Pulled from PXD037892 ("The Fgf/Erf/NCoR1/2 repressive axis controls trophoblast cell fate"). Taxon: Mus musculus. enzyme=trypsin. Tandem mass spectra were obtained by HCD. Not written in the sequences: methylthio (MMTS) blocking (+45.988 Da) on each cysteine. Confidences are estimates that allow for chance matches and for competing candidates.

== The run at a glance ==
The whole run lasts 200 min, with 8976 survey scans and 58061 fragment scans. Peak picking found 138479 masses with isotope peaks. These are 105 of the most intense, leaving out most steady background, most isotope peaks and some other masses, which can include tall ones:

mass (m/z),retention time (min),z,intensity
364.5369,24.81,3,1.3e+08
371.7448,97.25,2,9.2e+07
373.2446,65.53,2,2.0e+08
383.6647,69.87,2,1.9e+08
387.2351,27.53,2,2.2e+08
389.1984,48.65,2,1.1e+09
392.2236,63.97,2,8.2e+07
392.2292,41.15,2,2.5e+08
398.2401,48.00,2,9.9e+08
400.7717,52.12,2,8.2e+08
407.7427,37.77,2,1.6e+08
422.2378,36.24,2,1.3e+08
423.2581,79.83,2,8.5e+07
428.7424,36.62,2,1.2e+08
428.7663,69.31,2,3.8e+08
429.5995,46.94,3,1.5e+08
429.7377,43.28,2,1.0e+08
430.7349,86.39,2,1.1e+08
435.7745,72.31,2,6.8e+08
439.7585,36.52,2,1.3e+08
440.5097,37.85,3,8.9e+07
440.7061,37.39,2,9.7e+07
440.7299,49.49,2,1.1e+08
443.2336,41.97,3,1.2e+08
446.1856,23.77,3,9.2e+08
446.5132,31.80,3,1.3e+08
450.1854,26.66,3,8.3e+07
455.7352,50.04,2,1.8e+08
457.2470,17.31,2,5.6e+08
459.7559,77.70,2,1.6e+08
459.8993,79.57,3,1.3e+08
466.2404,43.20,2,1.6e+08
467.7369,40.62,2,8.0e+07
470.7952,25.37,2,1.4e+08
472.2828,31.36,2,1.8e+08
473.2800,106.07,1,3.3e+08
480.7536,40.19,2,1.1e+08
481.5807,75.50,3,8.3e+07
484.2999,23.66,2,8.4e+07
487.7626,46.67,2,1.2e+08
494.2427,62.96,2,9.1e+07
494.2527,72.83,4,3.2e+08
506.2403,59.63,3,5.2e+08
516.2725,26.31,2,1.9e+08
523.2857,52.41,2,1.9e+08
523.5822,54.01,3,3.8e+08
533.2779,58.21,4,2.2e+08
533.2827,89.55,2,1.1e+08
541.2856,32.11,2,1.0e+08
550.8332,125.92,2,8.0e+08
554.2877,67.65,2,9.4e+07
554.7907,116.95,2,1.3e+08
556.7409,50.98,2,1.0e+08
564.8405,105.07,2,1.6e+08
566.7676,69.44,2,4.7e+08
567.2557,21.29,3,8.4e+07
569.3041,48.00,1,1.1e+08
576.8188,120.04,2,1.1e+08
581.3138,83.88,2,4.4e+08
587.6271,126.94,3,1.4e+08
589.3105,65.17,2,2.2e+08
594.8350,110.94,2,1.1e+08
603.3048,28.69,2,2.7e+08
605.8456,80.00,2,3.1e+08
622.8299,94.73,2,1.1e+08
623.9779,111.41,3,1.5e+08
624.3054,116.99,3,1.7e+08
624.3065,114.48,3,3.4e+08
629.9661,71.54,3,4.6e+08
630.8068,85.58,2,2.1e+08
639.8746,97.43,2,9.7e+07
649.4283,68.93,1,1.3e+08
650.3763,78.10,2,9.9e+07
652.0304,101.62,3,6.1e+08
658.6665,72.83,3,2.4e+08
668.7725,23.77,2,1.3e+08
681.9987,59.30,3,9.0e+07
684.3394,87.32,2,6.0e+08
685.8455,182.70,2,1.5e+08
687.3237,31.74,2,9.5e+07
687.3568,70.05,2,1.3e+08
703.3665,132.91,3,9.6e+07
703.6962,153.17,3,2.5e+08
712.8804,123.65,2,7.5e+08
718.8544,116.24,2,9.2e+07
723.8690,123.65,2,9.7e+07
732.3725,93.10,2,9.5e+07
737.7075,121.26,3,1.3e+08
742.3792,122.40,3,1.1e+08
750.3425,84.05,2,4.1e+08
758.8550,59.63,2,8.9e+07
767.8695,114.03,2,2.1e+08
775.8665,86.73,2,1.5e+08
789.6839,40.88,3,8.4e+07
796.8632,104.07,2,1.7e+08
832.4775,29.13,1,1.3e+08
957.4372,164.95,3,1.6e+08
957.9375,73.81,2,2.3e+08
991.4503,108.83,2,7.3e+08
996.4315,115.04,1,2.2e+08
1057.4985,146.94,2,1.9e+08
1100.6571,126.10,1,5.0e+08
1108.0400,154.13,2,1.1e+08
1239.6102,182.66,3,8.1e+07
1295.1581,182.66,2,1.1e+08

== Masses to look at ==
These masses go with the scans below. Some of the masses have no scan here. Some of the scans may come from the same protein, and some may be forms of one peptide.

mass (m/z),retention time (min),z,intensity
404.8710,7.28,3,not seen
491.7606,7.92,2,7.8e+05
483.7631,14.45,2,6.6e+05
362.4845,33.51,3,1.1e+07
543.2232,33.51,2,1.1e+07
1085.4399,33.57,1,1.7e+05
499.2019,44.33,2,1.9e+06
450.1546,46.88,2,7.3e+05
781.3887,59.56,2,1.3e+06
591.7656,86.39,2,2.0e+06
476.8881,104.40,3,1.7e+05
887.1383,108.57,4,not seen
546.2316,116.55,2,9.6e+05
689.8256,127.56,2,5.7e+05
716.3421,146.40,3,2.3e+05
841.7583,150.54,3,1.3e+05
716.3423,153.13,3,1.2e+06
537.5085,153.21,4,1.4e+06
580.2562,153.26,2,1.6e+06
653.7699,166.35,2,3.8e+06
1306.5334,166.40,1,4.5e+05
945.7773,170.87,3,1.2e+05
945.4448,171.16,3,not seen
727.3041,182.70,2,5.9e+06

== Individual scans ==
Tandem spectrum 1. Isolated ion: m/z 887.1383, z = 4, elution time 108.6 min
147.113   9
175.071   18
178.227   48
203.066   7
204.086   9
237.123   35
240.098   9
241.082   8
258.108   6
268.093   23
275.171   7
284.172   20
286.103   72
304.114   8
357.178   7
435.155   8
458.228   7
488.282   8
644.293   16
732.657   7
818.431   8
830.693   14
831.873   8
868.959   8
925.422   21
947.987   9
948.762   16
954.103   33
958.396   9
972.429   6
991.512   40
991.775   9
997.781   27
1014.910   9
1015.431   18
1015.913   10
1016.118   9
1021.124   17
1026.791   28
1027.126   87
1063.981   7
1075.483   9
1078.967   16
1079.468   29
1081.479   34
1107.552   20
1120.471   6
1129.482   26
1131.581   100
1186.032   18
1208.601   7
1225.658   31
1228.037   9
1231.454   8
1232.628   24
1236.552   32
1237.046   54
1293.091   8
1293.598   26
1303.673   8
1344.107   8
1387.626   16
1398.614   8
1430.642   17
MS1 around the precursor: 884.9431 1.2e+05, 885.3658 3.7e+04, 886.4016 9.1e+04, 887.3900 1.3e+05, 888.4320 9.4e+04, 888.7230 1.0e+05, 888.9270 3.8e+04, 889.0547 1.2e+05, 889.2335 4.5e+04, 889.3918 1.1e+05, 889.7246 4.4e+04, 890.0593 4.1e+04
Leading candidate: DSTYSMSSTLTLTKDEYERHNSYTCEATHK picked at isotope +1
Assignment confidence: fairly confident
Peak identities: [(1027.126, "y26^3+i"), (286.103, "b3-18"), (1237.046, "y20^2+i"), (954.103, "y24^3"), (1236.552, "y20^2"), (1079.468, "y17^2+i"), (1026.791, "y26^3"), (997.781, "y25^3"), (1293.598, "y21^2+i"), (1129.482, "y18^2"), (284.172, "y2"), (175.071, "a2"), (1186.032, "y19^2"), (1430.642, "y24^2"), (1078.967, "y17^2"), (1014.910, "y16^2"), (147.113, "y1"), (1228.037, "y20-17^2"), (1293.091, "y21^2"), (304.114, "b3"), (203.066, "b2"), (1120.471, "y18-18^2")]

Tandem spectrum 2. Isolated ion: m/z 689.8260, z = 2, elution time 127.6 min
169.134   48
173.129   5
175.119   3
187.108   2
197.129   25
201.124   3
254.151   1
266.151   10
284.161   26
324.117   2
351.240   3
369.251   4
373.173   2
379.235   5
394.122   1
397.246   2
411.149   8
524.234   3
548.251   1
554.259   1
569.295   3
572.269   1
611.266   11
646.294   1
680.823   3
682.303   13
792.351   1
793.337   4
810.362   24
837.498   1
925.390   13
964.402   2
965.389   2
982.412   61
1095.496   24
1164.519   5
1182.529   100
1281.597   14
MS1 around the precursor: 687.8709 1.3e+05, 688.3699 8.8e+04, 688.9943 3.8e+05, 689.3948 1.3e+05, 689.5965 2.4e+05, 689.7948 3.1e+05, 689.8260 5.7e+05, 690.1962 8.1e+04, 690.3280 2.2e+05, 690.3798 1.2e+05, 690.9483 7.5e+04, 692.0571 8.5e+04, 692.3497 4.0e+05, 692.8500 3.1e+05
Leading candidate: PVSLGDQASISCR
Assignment confidence: confident
Peak identities: [(1182.529, "y11"), (982.412, "y9"), (169.134, "a2"), (284.161, "b3"), (197.129, "b2"), (810.362, "y7"), (1095.496, "y10"), (1281.597, "y12"), (925.390, "y8"), (682.303, "y6"), (611.266, "y5"), (266.151, "b3-18"), (411.149, "y3"), (173.129, "int SL-28"), (379.235, "b4-18"), (1164.519, "y11-18"), (793.337, "y7-17"), (369.251, "a4"), (680.823, "p-18^2"), (524.234, "y4"), (175.119, "y1"), (569.295, "b6"), (201.124, "int SL"), (397.246, "b4"), (187.108, "int VS"), (965.389, "y9-17"), (373.173, "int SLGD"), (324.117, "y2"), (964.402, "y9-18"), (394.122, "y3-17"), (792.351, "y7-18"), (548.251, "y10^2")]

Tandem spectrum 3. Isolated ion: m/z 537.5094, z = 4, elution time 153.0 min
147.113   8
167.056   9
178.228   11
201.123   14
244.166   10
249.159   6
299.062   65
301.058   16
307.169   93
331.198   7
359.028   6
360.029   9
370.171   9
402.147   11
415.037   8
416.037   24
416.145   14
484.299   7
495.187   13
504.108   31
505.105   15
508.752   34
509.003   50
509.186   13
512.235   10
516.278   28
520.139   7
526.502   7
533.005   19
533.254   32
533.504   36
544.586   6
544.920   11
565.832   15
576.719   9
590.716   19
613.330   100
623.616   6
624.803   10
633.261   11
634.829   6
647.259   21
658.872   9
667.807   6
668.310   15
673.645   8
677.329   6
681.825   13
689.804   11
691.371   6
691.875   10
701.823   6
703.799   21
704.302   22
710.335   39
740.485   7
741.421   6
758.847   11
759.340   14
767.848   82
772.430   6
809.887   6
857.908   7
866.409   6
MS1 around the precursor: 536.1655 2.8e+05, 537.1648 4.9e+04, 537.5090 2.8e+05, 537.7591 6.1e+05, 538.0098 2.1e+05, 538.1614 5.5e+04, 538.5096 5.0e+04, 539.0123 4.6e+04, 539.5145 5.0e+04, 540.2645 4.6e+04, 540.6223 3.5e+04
Leading candidate: NGNTYLEWYLQKPGQSPK plus an aluminium ion in place of three protons (+23.958 Da), site not determined
Assignment confidence: tentative
Peak identities: [(613.330, "y6"), (307.169, "y6^2"), (767.848, "b12^2"), (533.504, "p-17^4+i"), (533.254, "p-17^4"), (516.278, "y5"), (533.005, "p-18^4"), (759.340, "b12-17^2"), (758.847, "b12-18^2"), (244.166, "y2"), (370.171, "int PGQS"), (147.113, "y1"), (331.198, "y3"), (741.421, "y7")]

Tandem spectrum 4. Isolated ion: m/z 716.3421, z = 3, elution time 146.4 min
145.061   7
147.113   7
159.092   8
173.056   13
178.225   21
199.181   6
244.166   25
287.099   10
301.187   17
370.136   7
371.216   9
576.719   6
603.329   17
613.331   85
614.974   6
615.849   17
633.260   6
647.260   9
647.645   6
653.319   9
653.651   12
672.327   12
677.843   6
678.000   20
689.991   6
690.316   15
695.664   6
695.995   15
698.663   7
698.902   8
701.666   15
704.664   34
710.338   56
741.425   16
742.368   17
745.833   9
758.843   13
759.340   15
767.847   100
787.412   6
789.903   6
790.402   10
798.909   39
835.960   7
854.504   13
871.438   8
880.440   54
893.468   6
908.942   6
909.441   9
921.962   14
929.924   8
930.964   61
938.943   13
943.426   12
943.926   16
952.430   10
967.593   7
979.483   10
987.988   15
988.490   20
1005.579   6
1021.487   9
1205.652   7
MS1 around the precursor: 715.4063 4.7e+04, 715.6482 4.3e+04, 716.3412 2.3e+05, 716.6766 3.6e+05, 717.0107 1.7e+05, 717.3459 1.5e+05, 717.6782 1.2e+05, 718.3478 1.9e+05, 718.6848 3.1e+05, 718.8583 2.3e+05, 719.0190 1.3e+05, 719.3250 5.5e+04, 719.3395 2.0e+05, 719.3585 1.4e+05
Leading candidate: NGNTYLEWYLQKPGQSPK with an aluminium ion in place of three protons (+23.958 Da) (unlocalised)
Assignment confidence: doubtful
Peak identities: [(767.847, "b12^2"), (613.331, "y6"), (710.338, "p-18^3"), (244.166, "y2"), (741.425, "y7"), (943.926, "b16-17^2"), (759.340, "b12-17^2"), (758.843, "b12-18^2"), (943.426, "b16-18^2"), (790.402, "y13-18^2"), (952.430, "b16^2"), (371.216, "y7^2"), (159.092, "immonium W"), (147.113, "y1"), (370.136, "b4-17")]

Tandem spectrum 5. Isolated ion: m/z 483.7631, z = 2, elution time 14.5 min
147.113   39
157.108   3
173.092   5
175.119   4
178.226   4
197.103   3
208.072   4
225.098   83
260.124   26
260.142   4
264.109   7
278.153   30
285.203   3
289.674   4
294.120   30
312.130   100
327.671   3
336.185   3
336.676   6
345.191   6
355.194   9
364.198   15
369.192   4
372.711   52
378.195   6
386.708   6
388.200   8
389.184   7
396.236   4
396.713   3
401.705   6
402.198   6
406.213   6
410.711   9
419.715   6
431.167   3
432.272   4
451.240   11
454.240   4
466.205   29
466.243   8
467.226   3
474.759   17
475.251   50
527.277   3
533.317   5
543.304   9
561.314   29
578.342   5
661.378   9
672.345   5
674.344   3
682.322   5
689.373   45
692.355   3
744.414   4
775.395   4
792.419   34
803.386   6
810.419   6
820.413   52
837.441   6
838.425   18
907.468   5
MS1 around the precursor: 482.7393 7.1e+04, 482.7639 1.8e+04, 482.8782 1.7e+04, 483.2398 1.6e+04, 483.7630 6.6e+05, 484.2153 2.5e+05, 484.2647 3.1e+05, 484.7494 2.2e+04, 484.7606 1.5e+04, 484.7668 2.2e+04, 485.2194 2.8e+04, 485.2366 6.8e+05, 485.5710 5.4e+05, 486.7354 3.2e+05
Leading candidate: RKFEQMK
Assignment confidence: confident
Peak identities: [(820.413, "b6"), (475.251, "p-17^2"), (689.373, "b5"), (147.113, "y1"), (792.419, "a6"), (278.153, "y2"), (561.314, "b4"), (474.759, "p-18^2"), (410.711, "b6^2"), (543.304, "b4-18"), (661.378, "a5"), (388.200, "y3-18"), (389.184, "y3-17"), (402.198, "b6-17^2"), (803.386, "b6-17"), (406.213, "y3"), (345.191, "b5^2"), (401.705, "b6-18^2"), (336.676, "b5-17^2"), (810.419, "y6"), (533.317, "a4"), (672.345, "b5-17"), (682.322, "y5"), (432.272, "b3"), (260.142, "y2-18"), (336.185, "b5-18^2"), (285.203, "b2")]

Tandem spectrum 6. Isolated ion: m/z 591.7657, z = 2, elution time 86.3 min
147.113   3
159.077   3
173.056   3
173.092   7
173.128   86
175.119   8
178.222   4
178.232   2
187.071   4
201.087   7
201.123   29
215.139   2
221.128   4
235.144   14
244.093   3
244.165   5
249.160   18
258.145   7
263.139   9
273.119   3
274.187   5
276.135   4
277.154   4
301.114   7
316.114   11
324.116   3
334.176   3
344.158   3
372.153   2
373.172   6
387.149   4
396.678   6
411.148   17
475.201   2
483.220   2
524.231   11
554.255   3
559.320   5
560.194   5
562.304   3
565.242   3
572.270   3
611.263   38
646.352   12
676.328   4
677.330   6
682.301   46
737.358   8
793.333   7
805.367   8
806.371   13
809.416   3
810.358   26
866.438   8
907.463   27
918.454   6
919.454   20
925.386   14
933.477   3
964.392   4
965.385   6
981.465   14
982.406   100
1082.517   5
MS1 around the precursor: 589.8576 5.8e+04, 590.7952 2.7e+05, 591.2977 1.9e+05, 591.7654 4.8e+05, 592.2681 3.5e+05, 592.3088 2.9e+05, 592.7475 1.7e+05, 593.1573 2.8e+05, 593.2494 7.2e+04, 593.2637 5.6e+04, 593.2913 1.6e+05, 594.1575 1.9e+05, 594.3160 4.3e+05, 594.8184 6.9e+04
Compared with scan 2, this peptide measures about 196.12 Da lighter. Shared peaks include scan 2's y2, y3, y4, y5, y6, y7, y8 and y9. Shifted by that mass: that scan's b4 to 201.123 (b2 here), b6 to 373.172 (b4 here).
Leading candidate: SLGDQASISCR
Assignment confidence: confident
Peak identities: [(982.406, "y9"), (173.128, "a2"), (682.301, "y6"), (611.263, "y5"), (201.123, "b2"), (810.358, "y7"), (411.148, "y3"), (925.386, "y8"), (524.231, "y4"), (175.119, "y1"), (258.145, "b3"), (301.114, "int GDQ"), (793.333, "y7-17"), (373.172, "b4"), (396.678, "y7-18^2"), (965.385, "y9-17"), (964.392, "y9-18"), (173.056, "int GD"), (159.077, "int AS"), (324.116, "y2"), (572.270, "b6"), (554.255, "b6-18"), (244.093, "int DQ"), (372.153, "int GDQA"), (483.220, "b5-18")]

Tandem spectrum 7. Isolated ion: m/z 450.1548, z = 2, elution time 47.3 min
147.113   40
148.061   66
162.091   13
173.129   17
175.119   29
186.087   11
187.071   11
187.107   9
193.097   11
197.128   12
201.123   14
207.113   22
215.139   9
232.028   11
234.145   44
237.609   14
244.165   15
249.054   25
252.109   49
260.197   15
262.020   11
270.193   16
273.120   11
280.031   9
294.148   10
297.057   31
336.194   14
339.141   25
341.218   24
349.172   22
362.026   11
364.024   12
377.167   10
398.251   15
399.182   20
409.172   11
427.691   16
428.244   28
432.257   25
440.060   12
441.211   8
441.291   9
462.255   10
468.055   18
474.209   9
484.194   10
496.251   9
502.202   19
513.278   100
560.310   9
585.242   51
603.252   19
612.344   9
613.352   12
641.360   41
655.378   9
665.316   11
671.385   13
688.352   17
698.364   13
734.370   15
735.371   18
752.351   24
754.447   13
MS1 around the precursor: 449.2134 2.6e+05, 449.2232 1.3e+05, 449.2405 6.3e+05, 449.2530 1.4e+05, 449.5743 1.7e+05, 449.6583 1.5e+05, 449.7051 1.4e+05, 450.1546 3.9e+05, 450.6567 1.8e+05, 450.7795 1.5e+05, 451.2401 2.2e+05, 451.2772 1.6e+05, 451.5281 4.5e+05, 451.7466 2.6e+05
Leading candidate: HNSYTCE
Assignment confidence: fairly confident
Peak identities: [(148.061, "y1"), (585.242, "b5-18"), (252.109, "b2"), (297.057, "y2"), (339.141, "b3"), (603.252, "b5"), (502.202, "b4"), (484.194, "b4-18"), (474.209, "a4")]

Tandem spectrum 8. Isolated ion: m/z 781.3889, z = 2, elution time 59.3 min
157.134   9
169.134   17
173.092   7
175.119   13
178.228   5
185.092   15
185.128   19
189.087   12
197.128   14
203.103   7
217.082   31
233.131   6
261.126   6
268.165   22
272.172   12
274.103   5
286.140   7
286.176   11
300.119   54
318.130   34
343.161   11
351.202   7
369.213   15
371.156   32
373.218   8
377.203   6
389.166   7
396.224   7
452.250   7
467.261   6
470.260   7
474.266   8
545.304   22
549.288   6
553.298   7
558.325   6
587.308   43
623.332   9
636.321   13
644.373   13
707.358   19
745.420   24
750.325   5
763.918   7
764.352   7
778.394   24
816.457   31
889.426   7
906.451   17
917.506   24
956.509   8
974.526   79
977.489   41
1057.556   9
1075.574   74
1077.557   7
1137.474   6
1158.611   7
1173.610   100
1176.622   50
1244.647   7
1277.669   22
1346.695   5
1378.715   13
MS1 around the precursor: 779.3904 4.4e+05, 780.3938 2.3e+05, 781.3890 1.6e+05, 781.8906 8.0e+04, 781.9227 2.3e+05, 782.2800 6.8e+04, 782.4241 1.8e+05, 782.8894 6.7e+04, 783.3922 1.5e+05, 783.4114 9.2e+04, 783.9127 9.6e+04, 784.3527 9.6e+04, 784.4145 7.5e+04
Leading candidate: SETAPVAQAASTATEK
Assignment confidence: confident
Peak identities: [(1173.610, "y12"), (300.119, "b3-18"), (587.308, "y12^2"), (977.489, "y10"), (318.130, "b3"), (371.156, "b4-18"), (217.082, "b2"), (778.394, "y8"), (268.165, "int APV"), (707.358, "y7"), (906.451, "y9"), (369.213, "int TAPV"), (636.321, "y6"), (189.087, "a2"), (1244.647, "y13"), (396.224, "int PVAQ"), (389.166, "b4"), (889.426, "y9-17"), (467.261, "int PVAQA"), (549.288, "y5"), (377.203, "y3")]

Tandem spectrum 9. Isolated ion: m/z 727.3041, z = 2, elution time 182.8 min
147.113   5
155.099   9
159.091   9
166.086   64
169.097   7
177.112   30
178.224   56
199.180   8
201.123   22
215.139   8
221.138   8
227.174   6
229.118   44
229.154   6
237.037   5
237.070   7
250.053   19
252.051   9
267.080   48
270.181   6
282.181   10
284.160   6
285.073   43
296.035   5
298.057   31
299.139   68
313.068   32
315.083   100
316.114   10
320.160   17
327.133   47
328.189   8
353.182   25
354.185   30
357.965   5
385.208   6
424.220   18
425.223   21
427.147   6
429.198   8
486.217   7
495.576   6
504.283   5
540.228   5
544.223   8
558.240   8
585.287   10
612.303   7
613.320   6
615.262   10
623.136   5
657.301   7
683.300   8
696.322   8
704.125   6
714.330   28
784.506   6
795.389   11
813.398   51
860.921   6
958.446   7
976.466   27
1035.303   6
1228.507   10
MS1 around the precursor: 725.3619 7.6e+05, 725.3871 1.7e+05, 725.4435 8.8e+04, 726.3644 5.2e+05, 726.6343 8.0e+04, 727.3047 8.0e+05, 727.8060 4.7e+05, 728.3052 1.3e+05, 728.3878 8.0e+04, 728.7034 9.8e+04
Leading candidate: VEAEDLGVYYCF
Assignment confidence: confident
Peak identities: [(315.083, "y2"), (166.086, "y1"), (813.398, "b8"), (229.118, "b2"), (714.330, "b7"), (976.466, "b9"), (201.123, "a2"), (320.160, "int GVY"), (795.389, "b8-18"), (316.114, "int AED"), (429.198, "b4"), (544.223, "b5"), (696.322, "b7-18"), (958.446, "b9-18"), (385.208, "int DLGV"), (270.181, "int LGV")]

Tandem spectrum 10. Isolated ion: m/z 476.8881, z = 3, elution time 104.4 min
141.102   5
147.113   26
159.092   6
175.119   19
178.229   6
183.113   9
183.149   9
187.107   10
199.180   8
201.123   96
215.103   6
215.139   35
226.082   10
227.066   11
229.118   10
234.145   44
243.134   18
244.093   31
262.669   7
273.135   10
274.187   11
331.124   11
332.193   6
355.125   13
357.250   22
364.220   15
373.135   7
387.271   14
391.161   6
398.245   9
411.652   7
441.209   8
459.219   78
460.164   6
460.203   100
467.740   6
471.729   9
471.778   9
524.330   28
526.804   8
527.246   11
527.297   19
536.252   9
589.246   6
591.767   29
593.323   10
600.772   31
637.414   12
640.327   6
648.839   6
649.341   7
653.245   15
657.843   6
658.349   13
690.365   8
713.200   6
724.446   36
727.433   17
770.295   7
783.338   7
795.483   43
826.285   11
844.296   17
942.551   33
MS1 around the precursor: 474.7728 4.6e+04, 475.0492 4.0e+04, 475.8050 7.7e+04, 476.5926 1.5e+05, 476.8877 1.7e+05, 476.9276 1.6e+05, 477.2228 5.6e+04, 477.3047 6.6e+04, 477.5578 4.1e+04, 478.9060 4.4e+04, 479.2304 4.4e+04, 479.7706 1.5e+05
Leading candidate: DLEEDHACIPIK
Assignment confidence: confident
Peak identities: [(201.123, "a2"), (600.772, "y10^2"), (591.767, "y10-18^2"), (147.113, "y1"), (357.250, "y3"), (527.246, "y9-18^2"), (229.118, "b2"), (536.252, "y9^2"), (471.729, "y8^2"), (690.365, "y6")]
Likely co-fragmented peptide: IEDQFASLHIVR [z=3] - y1 175.119, b2 243.134, y2 274.187, y3 387.271, y4 524.330, y5 637.414, y6 724.446, y7 795.483, y8 942.551

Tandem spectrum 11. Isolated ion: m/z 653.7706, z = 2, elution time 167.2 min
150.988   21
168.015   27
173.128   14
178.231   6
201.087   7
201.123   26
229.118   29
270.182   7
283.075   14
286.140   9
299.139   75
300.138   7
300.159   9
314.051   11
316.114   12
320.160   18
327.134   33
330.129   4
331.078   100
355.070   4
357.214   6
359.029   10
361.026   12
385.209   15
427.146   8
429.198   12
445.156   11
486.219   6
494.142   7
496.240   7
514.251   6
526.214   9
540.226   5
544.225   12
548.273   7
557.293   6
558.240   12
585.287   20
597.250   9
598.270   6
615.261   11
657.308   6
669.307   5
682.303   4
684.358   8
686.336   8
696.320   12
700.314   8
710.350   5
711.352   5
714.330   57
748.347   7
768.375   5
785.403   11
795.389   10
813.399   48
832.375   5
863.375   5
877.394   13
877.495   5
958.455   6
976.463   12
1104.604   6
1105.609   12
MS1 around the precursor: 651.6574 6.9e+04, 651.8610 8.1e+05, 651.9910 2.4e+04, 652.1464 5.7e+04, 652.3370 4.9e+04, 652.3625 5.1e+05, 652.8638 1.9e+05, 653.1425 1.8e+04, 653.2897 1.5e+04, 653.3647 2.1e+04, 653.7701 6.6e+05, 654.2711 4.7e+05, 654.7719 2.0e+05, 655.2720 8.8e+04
Compared with scan 9, this peptide measures about 147.07 Da lighter. The peaks in common include that scan's b2, b4, b5, b7, b8 and b9. Shifted by that mass: scan 9's y2 to 168.015 (y1 here).
Leading candidate: VEAEDLGVYYC
Assignment confidence: confident
Peak identities: [(331.078, "y2"), (299.139, "int YY-28"), (714.330, "b7"), (813.399, "b8"), (327.134, "int YY"), (229.118, "b2"), (168.015, "y1"), (201.123, "a2"), (320.160, "int GVY"), (385.209, "int DLGV"), (544.225, "b5"), (316.114, "int AED"), (976.463, "b9"), (696.320, "b7-18"), (429.198, "b4"), (785.403, "a8"), (445.156, "int EAED"), (795.389, "b8-18"), (526.214, "b5-18"), (286.140, "int DLG"), (300.159, "b3"), (686.336, "a7"), (494.142, "y3"), (270.182, "int LGV"), (201.087, "int EA"), (958.455, "b9-18"), (657.308, "b6"), (330.129, "int EAE")]

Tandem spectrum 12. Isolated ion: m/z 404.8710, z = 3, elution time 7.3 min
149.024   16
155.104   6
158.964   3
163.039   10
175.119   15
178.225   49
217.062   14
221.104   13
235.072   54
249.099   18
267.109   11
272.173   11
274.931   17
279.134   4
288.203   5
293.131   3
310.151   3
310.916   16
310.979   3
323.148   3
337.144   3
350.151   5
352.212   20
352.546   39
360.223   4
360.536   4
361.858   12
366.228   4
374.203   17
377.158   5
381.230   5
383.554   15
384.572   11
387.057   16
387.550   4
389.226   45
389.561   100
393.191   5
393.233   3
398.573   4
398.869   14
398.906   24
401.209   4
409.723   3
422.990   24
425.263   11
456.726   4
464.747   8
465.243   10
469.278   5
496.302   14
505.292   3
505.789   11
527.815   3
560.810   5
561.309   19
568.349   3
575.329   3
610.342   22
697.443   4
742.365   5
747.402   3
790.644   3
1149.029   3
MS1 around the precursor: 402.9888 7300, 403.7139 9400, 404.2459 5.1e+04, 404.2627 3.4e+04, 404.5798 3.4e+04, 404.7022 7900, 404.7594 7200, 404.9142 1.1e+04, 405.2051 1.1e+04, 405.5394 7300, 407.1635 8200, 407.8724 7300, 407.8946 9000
Leading candidate: EHQAHNAHLR
Assignment confidence: confident
Peak identities: [(610.342, "y5"), (249.099, "b2-18"), (374.203, "y6^2"), (175.119, "y1"), (398.869, "p-18^3"), (496.302, "y4"), (361.858, "y9^3"), (267.109, "b2"), (425.263, "y3"), (465.243, "y8-17^2"), (350.151, "b6-18^2"), (377.158, "b3-18"), (288.203, "y2"), (401.209, "y7-17^2"), (323.148, "int AHN"), (747.402, "y6"), (409.723, "y7^2"), (293.131, "b5-18^2")]

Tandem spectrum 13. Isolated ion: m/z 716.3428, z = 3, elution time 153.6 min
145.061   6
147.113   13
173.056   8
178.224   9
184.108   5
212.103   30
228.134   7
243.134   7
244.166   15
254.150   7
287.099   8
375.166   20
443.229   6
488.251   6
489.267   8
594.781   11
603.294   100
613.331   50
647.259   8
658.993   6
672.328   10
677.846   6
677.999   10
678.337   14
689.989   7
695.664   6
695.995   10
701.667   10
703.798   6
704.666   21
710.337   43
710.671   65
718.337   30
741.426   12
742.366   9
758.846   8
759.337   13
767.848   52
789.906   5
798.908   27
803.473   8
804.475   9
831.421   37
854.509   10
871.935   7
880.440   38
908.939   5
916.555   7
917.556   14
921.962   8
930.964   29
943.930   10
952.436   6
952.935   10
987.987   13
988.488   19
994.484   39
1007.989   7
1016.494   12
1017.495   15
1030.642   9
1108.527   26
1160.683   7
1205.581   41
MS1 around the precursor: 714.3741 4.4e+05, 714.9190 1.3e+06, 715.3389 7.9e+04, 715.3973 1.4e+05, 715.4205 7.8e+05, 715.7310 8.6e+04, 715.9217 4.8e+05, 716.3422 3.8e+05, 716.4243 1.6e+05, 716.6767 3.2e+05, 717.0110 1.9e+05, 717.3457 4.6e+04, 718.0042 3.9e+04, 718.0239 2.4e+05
Leading candidate: no peptide assigned

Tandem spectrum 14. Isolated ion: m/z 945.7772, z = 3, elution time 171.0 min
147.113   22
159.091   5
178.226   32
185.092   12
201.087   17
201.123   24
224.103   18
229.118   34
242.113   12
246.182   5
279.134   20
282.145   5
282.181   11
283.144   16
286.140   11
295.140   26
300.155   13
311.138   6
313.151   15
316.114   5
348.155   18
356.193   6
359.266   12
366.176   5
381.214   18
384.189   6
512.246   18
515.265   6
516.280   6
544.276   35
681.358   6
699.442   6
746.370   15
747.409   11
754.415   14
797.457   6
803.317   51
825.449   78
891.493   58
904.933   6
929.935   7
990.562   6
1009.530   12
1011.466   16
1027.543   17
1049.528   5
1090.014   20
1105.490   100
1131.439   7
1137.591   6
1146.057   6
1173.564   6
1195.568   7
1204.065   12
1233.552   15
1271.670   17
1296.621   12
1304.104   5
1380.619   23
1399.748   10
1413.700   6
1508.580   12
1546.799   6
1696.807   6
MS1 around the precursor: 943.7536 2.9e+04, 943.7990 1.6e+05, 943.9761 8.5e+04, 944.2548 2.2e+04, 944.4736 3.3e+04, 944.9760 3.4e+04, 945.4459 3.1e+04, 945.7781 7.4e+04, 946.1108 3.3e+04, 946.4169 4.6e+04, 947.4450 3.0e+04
Leading candidate: VEAEDLGVYYCFQGSHVPLTFGAGTK picked at isotope +1
Assignment confidence: fairly confident
Peak identities: [(891.493, "y9"), (229.118, "b2"), (201.123, "a2"), (147.113, "y1"), (1271.670, "y13"), (1011.466, "y18^2"), (300.155, "b3"), (286.140, "int DLG"), (929.935, "y17^2"), (516.280, "int PLTFG"), (1546.799, "y15"), (681.358, "y7"), (990.562, "y10"), (1146.057, "y21^2"), (282.145, "b3-18"), (316.114, "int AED")]

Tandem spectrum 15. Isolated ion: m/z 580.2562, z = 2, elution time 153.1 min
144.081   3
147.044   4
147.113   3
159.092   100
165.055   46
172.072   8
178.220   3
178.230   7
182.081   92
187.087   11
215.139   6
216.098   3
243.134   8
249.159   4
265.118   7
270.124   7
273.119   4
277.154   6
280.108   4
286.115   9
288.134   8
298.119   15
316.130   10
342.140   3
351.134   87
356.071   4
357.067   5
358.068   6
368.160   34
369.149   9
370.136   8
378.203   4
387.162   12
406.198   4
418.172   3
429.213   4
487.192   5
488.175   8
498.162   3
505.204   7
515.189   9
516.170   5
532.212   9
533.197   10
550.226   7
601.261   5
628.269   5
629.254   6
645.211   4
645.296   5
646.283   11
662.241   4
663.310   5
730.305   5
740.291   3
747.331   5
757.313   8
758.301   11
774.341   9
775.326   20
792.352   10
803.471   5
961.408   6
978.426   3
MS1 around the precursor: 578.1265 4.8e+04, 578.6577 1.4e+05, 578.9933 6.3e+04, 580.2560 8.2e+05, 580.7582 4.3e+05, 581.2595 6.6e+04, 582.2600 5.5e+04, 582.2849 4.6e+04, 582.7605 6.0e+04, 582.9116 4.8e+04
Leading candidate: NGNTYLEWY
Assignment confidence: confident
Peak identities: [(159.092, "immonium W"), (182.081, "y1"), (368.160, "y2"), (775.326, "b7-17"), (298.119, "int EW-18"), (387.162, "b4"), (646.283, "b6-17"), (792.352, "b7"), (533.197, "b5-17"), (316.130, "int EW"), (532.212, "b5-18"), (369.149, "b4-18"), (774.341, "b7-18"), (286.115, "b3"), (288.134, "int EW-28"), (370.136, "b4-17"), (243.134, "int LE"), (172.072, "b2"), (550.226, "b5"), (265.118, "int TY"), (215.139, "int LE-28"), (961.408, "b8-17"), (277.154, "int YL"), (663.310, "b6"), (645.296, "b6-18"), (406.198, "int YLE"), (378.203, "int TYL"), (273.119, "int GNT"), (249.159, "int YL-28"), (429.213, "int LEW"), (216.098, "int NT"), (978.426, "b8")]

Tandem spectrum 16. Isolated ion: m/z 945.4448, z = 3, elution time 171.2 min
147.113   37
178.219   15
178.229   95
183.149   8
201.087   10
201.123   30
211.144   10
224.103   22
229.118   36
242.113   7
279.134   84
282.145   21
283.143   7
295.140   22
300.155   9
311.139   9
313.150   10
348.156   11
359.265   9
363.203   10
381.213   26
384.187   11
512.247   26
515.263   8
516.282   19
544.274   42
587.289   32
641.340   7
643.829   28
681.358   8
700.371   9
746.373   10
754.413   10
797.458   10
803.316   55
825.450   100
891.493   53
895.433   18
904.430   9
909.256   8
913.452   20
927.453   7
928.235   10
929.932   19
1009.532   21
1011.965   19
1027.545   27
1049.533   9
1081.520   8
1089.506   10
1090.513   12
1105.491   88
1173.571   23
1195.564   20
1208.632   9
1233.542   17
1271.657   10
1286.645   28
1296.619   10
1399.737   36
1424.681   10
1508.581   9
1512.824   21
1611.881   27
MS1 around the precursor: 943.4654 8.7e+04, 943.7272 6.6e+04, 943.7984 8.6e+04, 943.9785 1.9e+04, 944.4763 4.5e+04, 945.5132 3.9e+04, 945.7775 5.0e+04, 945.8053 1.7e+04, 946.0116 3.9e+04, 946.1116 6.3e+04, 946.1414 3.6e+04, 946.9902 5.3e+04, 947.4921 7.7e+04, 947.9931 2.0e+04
Leading candidate: VEAEDLGVYYCFQGSHVPLTFGAGTK
Assignment confidence: fairly confident
Peak identities: [(891.493, "y9"), (147.113, "y1"), (229.118, "b2"), (1399.737, "y14"), (201.123, "a2"), (282.145, "b3-18"), (929.932, "y17^2"), (1089.506, "y20^2"), (300.155, "b3"), (700.371, "y14^2"), (681.358, "y7")]

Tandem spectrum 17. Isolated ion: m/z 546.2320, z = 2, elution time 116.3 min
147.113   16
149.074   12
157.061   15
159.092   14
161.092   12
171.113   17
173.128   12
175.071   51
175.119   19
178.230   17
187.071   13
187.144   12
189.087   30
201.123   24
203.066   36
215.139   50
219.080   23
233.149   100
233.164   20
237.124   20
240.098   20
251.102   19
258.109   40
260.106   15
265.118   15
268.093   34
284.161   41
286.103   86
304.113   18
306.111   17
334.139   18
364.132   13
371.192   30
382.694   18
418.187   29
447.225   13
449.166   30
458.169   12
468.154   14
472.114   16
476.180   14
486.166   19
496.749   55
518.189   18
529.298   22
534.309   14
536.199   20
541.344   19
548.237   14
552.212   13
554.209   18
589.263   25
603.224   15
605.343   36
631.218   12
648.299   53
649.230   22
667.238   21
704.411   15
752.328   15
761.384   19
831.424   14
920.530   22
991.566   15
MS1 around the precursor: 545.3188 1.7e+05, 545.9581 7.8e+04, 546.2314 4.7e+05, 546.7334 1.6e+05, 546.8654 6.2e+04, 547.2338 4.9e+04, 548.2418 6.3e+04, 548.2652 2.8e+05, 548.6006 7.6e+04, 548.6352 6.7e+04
Leading candidate: DSTYSMSSTL
Assignment confidence: leaning
Peak identities: [(233.149, "y2"), (286.103, "b3-18"), (175.071, "a2"), (215.139, "y2-18"), (203.066, "b2"), (449.166, "b4-18"), (667.238, "b6-18"), (536.199, "b5-18"), (554.209, "b5"), (304.113, "b3"), (306.111, "int SMS")]

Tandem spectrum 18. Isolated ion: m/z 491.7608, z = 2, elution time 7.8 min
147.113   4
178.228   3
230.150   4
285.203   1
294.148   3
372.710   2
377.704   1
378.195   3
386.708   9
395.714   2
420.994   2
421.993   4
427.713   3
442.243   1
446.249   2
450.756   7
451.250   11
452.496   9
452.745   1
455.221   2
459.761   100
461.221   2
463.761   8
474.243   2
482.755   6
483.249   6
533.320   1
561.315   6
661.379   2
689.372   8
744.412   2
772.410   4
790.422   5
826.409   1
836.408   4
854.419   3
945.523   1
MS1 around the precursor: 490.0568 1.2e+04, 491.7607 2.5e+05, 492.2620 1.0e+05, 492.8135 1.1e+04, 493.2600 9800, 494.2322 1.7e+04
Against scan 5, this peptide measures about 16.00 Da heavier. The peaks in common include that scan's b2, b4, b5 and y1. Moved by the same mass: that scan's b6 to 836.408, y2 to 294.148, y6 to 826.409.
Leading candidate: RKFEQM[+15.9949]K
Assignment confidence: confident
Peak identities: [(459.761, "p-64^2"), (689.372, "b5"), (483.249, "p-17^2"), (561.315, "b4"), (482.755, "p-18^2"), (836.408, "b6"), (147.113, "y1"), (772.410, "b6-64"), (230.150, "y2-64"), (294.148, "y2"), (661.379, "a5"), (826.409, "y6"), (533.320, "a4"), (285.203, "b2")]

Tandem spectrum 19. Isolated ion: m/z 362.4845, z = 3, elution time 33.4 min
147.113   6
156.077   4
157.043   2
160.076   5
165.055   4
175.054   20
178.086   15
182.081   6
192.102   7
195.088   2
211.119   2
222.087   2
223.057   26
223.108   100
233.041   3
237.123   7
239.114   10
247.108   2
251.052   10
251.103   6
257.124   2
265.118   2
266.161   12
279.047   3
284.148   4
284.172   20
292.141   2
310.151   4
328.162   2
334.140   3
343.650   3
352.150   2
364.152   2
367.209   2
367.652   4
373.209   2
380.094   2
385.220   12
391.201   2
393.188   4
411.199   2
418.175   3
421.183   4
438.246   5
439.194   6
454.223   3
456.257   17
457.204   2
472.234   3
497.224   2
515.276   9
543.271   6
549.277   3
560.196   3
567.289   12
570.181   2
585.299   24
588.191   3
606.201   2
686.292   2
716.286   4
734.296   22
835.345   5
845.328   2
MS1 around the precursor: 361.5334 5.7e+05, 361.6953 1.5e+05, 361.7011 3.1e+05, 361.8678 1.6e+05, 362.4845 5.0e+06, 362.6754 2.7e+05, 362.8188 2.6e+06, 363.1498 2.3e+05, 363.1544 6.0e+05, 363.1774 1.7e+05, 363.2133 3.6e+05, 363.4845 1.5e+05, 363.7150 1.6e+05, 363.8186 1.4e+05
Leading candidate: SYTCEATHK
Assignment confidence: confident
Peak identities: [(223.108, "a2"), (223.057, "int TC-28"), (585.299, "y5"), (734.296, "y6"), (284.172, "y2"), (456.257, "y4"), (567.289, "y5-18"), (266.161, "y2-18"), (385.220, "y3"), (239.114, "int TH"), (251.052, "int TC"), (237.123, "int YT-28"), (251.103, "b2"), (439.194, "int EATH"), (147.113, "y1"), (438.246, "y4-18"), (835.345, "y7"), (284.148, "y5-18^2"), (310.151, "int ATH"), (716.286, "y6-18"), (367.652, "y6^2"), (279.047, "int CE"), (334.140, "b3-18"), (418.175, "y7^2"), (233.041, "int TC-18"), (367.209, "y3-18"), (265.118, "int YT"), (352.150, "b3"), (211.119, "int TH-28"), (292.141, "int ATH-18"), (247.108, "int YT-18"), (380.094, "int TCE")]

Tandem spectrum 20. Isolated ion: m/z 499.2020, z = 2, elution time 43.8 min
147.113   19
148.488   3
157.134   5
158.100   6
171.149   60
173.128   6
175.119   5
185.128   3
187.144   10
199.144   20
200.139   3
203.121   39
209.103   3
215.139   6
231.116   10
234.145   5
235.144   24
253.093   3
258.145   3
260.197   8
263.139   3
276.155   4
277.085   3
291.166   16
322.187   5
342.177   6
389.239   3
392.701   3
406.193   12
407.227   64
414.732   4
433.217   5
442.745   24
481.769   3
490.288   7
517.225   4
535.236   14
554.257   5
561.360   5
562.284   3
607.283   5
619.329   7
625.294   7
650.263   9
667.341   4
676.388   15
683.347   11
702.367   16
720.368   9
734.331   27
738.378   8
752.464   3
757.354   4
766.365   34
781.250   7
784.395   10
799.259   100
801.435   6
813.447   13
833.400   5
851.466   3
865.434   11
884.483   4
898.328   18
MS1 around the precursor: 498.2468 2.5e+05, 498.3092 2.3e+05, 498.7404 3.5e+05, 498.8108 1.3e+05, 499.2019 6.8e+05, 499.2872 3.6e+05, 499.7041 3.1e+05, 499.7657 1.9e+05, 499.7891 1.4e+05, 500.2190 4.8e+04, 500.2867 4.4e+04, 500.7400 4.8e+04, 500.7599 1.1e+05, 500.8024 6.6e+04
Leading candidate: VVCDEN[+0.9840]GSK
Assignment confidence: confident
Peak identities: [(799.259, "y7"), (171.149, "a2"), (199.144, "b2"), (147.113, "y1"), (898.328, "y8"), (291.166, "y3"), (535.236, "y5"), (406.193, "y4"), (650.263, "y6"), (781.250, "y7-18"), (234.145, "y2"), (517.225, "y5-18")]

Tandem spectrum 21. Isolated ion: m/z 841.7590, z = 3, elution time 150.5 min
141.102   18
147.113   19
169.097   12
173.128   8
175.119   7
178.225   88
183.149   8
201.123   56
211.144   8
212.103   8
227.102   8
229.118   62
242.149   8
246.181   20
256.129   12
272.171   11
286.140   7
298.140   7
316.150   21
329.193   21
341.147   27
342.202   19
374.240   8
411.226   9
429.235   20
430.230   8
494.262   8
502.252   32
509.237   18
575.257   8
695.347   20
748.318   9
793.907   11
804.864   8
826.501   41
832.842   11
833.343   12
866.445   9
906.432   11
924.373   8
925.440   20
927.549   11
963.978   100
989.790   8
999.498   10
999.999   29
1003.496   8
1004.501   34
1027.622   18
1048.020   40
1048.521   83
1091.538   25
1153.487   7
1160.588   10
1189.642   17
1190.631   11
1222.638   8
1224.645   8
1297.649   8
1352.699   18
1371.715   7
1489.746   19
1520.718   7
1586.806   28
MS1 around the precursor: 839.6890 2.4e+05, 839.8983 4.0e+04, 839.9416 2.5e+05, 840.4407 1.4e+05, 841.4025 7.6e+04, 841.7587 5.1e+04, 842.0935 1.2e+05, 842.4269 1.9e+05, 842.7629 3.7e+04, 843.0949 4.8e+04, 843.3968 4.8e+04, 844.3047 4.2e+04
Leading candidate: IDISPAPENPHYCLTPELLQVK
Assignment confidence: confident
Peak identities: [(963.978, "y16^2"), (1048.521, "y18^2+i"), (229.118, "b2"), (201.123, "a2"), (826.501, "y7"), (1048.020, "y18^2"), (1586.806, "y13"), (341.147, "int PEN"), (1091.538, "y19^2"), (316.150, "int DIS"), (429.235, "b4"), (246.181, "y2"), (1489.746, "y12"), (342.202, "b3"), (147.113, "y1"), (1352.699, "y11"), (509.237, "int PAPEN"), (141.102, "int PA-28"), (1189.642, "y10"), (169.097, "int PA"), (256.129, "int SPA"), (927.549, "y8"), (793.907, "y13^2"), (999.498, "y17^2"), (411.226, "b4-18"), (212.103, "int NP"), (374.240, "y3"), (575.257, "int PENPH"), (242.149, "int LQ"), (227.102, "int PE"), (298.140, "int APE")]

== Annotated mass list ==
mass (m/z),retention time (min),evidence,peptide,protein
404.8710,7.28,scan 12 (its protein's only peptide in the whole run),EHQAHNAHLR,Lzts2 (rests on one peptide)
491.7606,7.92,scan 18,RKFEQM[+15.9949]K,Pabpc1
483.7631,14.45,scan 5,RKFEQMK,Pabpc1
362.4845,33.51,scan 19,SYTCEATHK,IgE L chain kappa (A0A0D5ZY64)
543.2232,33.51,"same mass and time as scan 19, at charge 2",SYTCEATHK,IgE L chain kappa (A0A0D5ZY64)
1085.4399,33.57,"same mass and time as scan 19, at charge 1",SYTCEATHK,IgE L chain kappa (A0A0D5ZY64)
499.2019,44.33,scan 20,VVCDEN[+0.9840]GSK,Pabpc1
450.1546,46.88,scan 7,HNSYTCE,IgE L chain kappa (A0A0D5ZY64)
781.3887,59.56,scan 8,SETAPVAQAASTATEK,H1-1
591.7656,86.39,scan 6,SLGDQASISCR,IgE L chain kappa (A0A0D5ZY64)
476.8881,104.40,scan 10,DLEEDHACIPIK,Eef2
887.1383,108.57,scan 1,DSTYSMSSTLTLTKDEYERHNSYTCEATHK picked at isotope +1,IgE L chain kappa (A0A0D5ZY64)
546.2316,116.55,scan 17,DSTYSMSSTL (uncertain),"IgE L chain kappa (A0A0D5ZY64), if the peptide is right"
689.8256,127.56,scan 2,PVSLGDQASISCR,IgE L chain kappa (A0A0D5ZY64)
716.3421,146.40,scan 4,NGNTYLEWYLQKPGQSPK + an aluminium ion in place of three protons (+23.958 Da) (site open) (only a guess),"IgE L chain kappa (A0A0D5ZY64), if the peptide is right"
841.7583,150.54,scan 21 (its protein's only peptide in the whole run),IDISPAPENPHYCLTPELLQVK,Dock7 (rests on one peptide)
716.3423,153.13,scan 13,unknown,-
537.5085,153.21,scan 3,NGNTYLEWYLQKPGQSPK + an aluminium ion in place of three protons (+23.958 Da) (site open) (only a guess),"IgE L chain kappa (A0A0D5ZY64), if the peptide is right"
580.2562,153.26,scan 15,NGNTYLEWY,IgE L chain kappa (A0A0D5ZY64)
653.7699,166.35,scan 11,VEAEDLGVYYC,IgE L chain kappa (A0A0D5ZY64)
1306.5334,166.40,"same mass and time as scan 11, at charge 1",VEAEDLGVYYC,IgE L chain kappa (A0A0D5ZY64)
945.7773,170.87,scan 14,VEAEDLGVYYCFQGSHVPLTFGAGTK picked at isotope +1,IgE L chain kappa (A0A0D5ZY64)
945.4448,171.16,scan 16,VEAEDLGVYYCFQGSHVPLTFGAGTK,IgE L chain kappa (A0A0D5ZY64)
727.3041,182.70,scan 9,VEAEDLGVYYCF,IgE L chain kappa (A0A0D5ZY64)

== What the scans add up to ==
- Scans 1, 2, 6, 7, 9, 11, 14, 15, 16 and 19: 9 peptides of IgE L chain kappa (A0A0D5ZY64). These scans cover residues 31-43, 52-60, 102-127 and 194-223 of its 238 residues. Scans 3, 4 and 17 may belong here too.
- Scans 5, 18 and 20: 2 peptides of Polyadenylate-binding protein 1 (Pabpc1, P29341). These scans cover residues 130-138 and 278-284 of its 636 residues.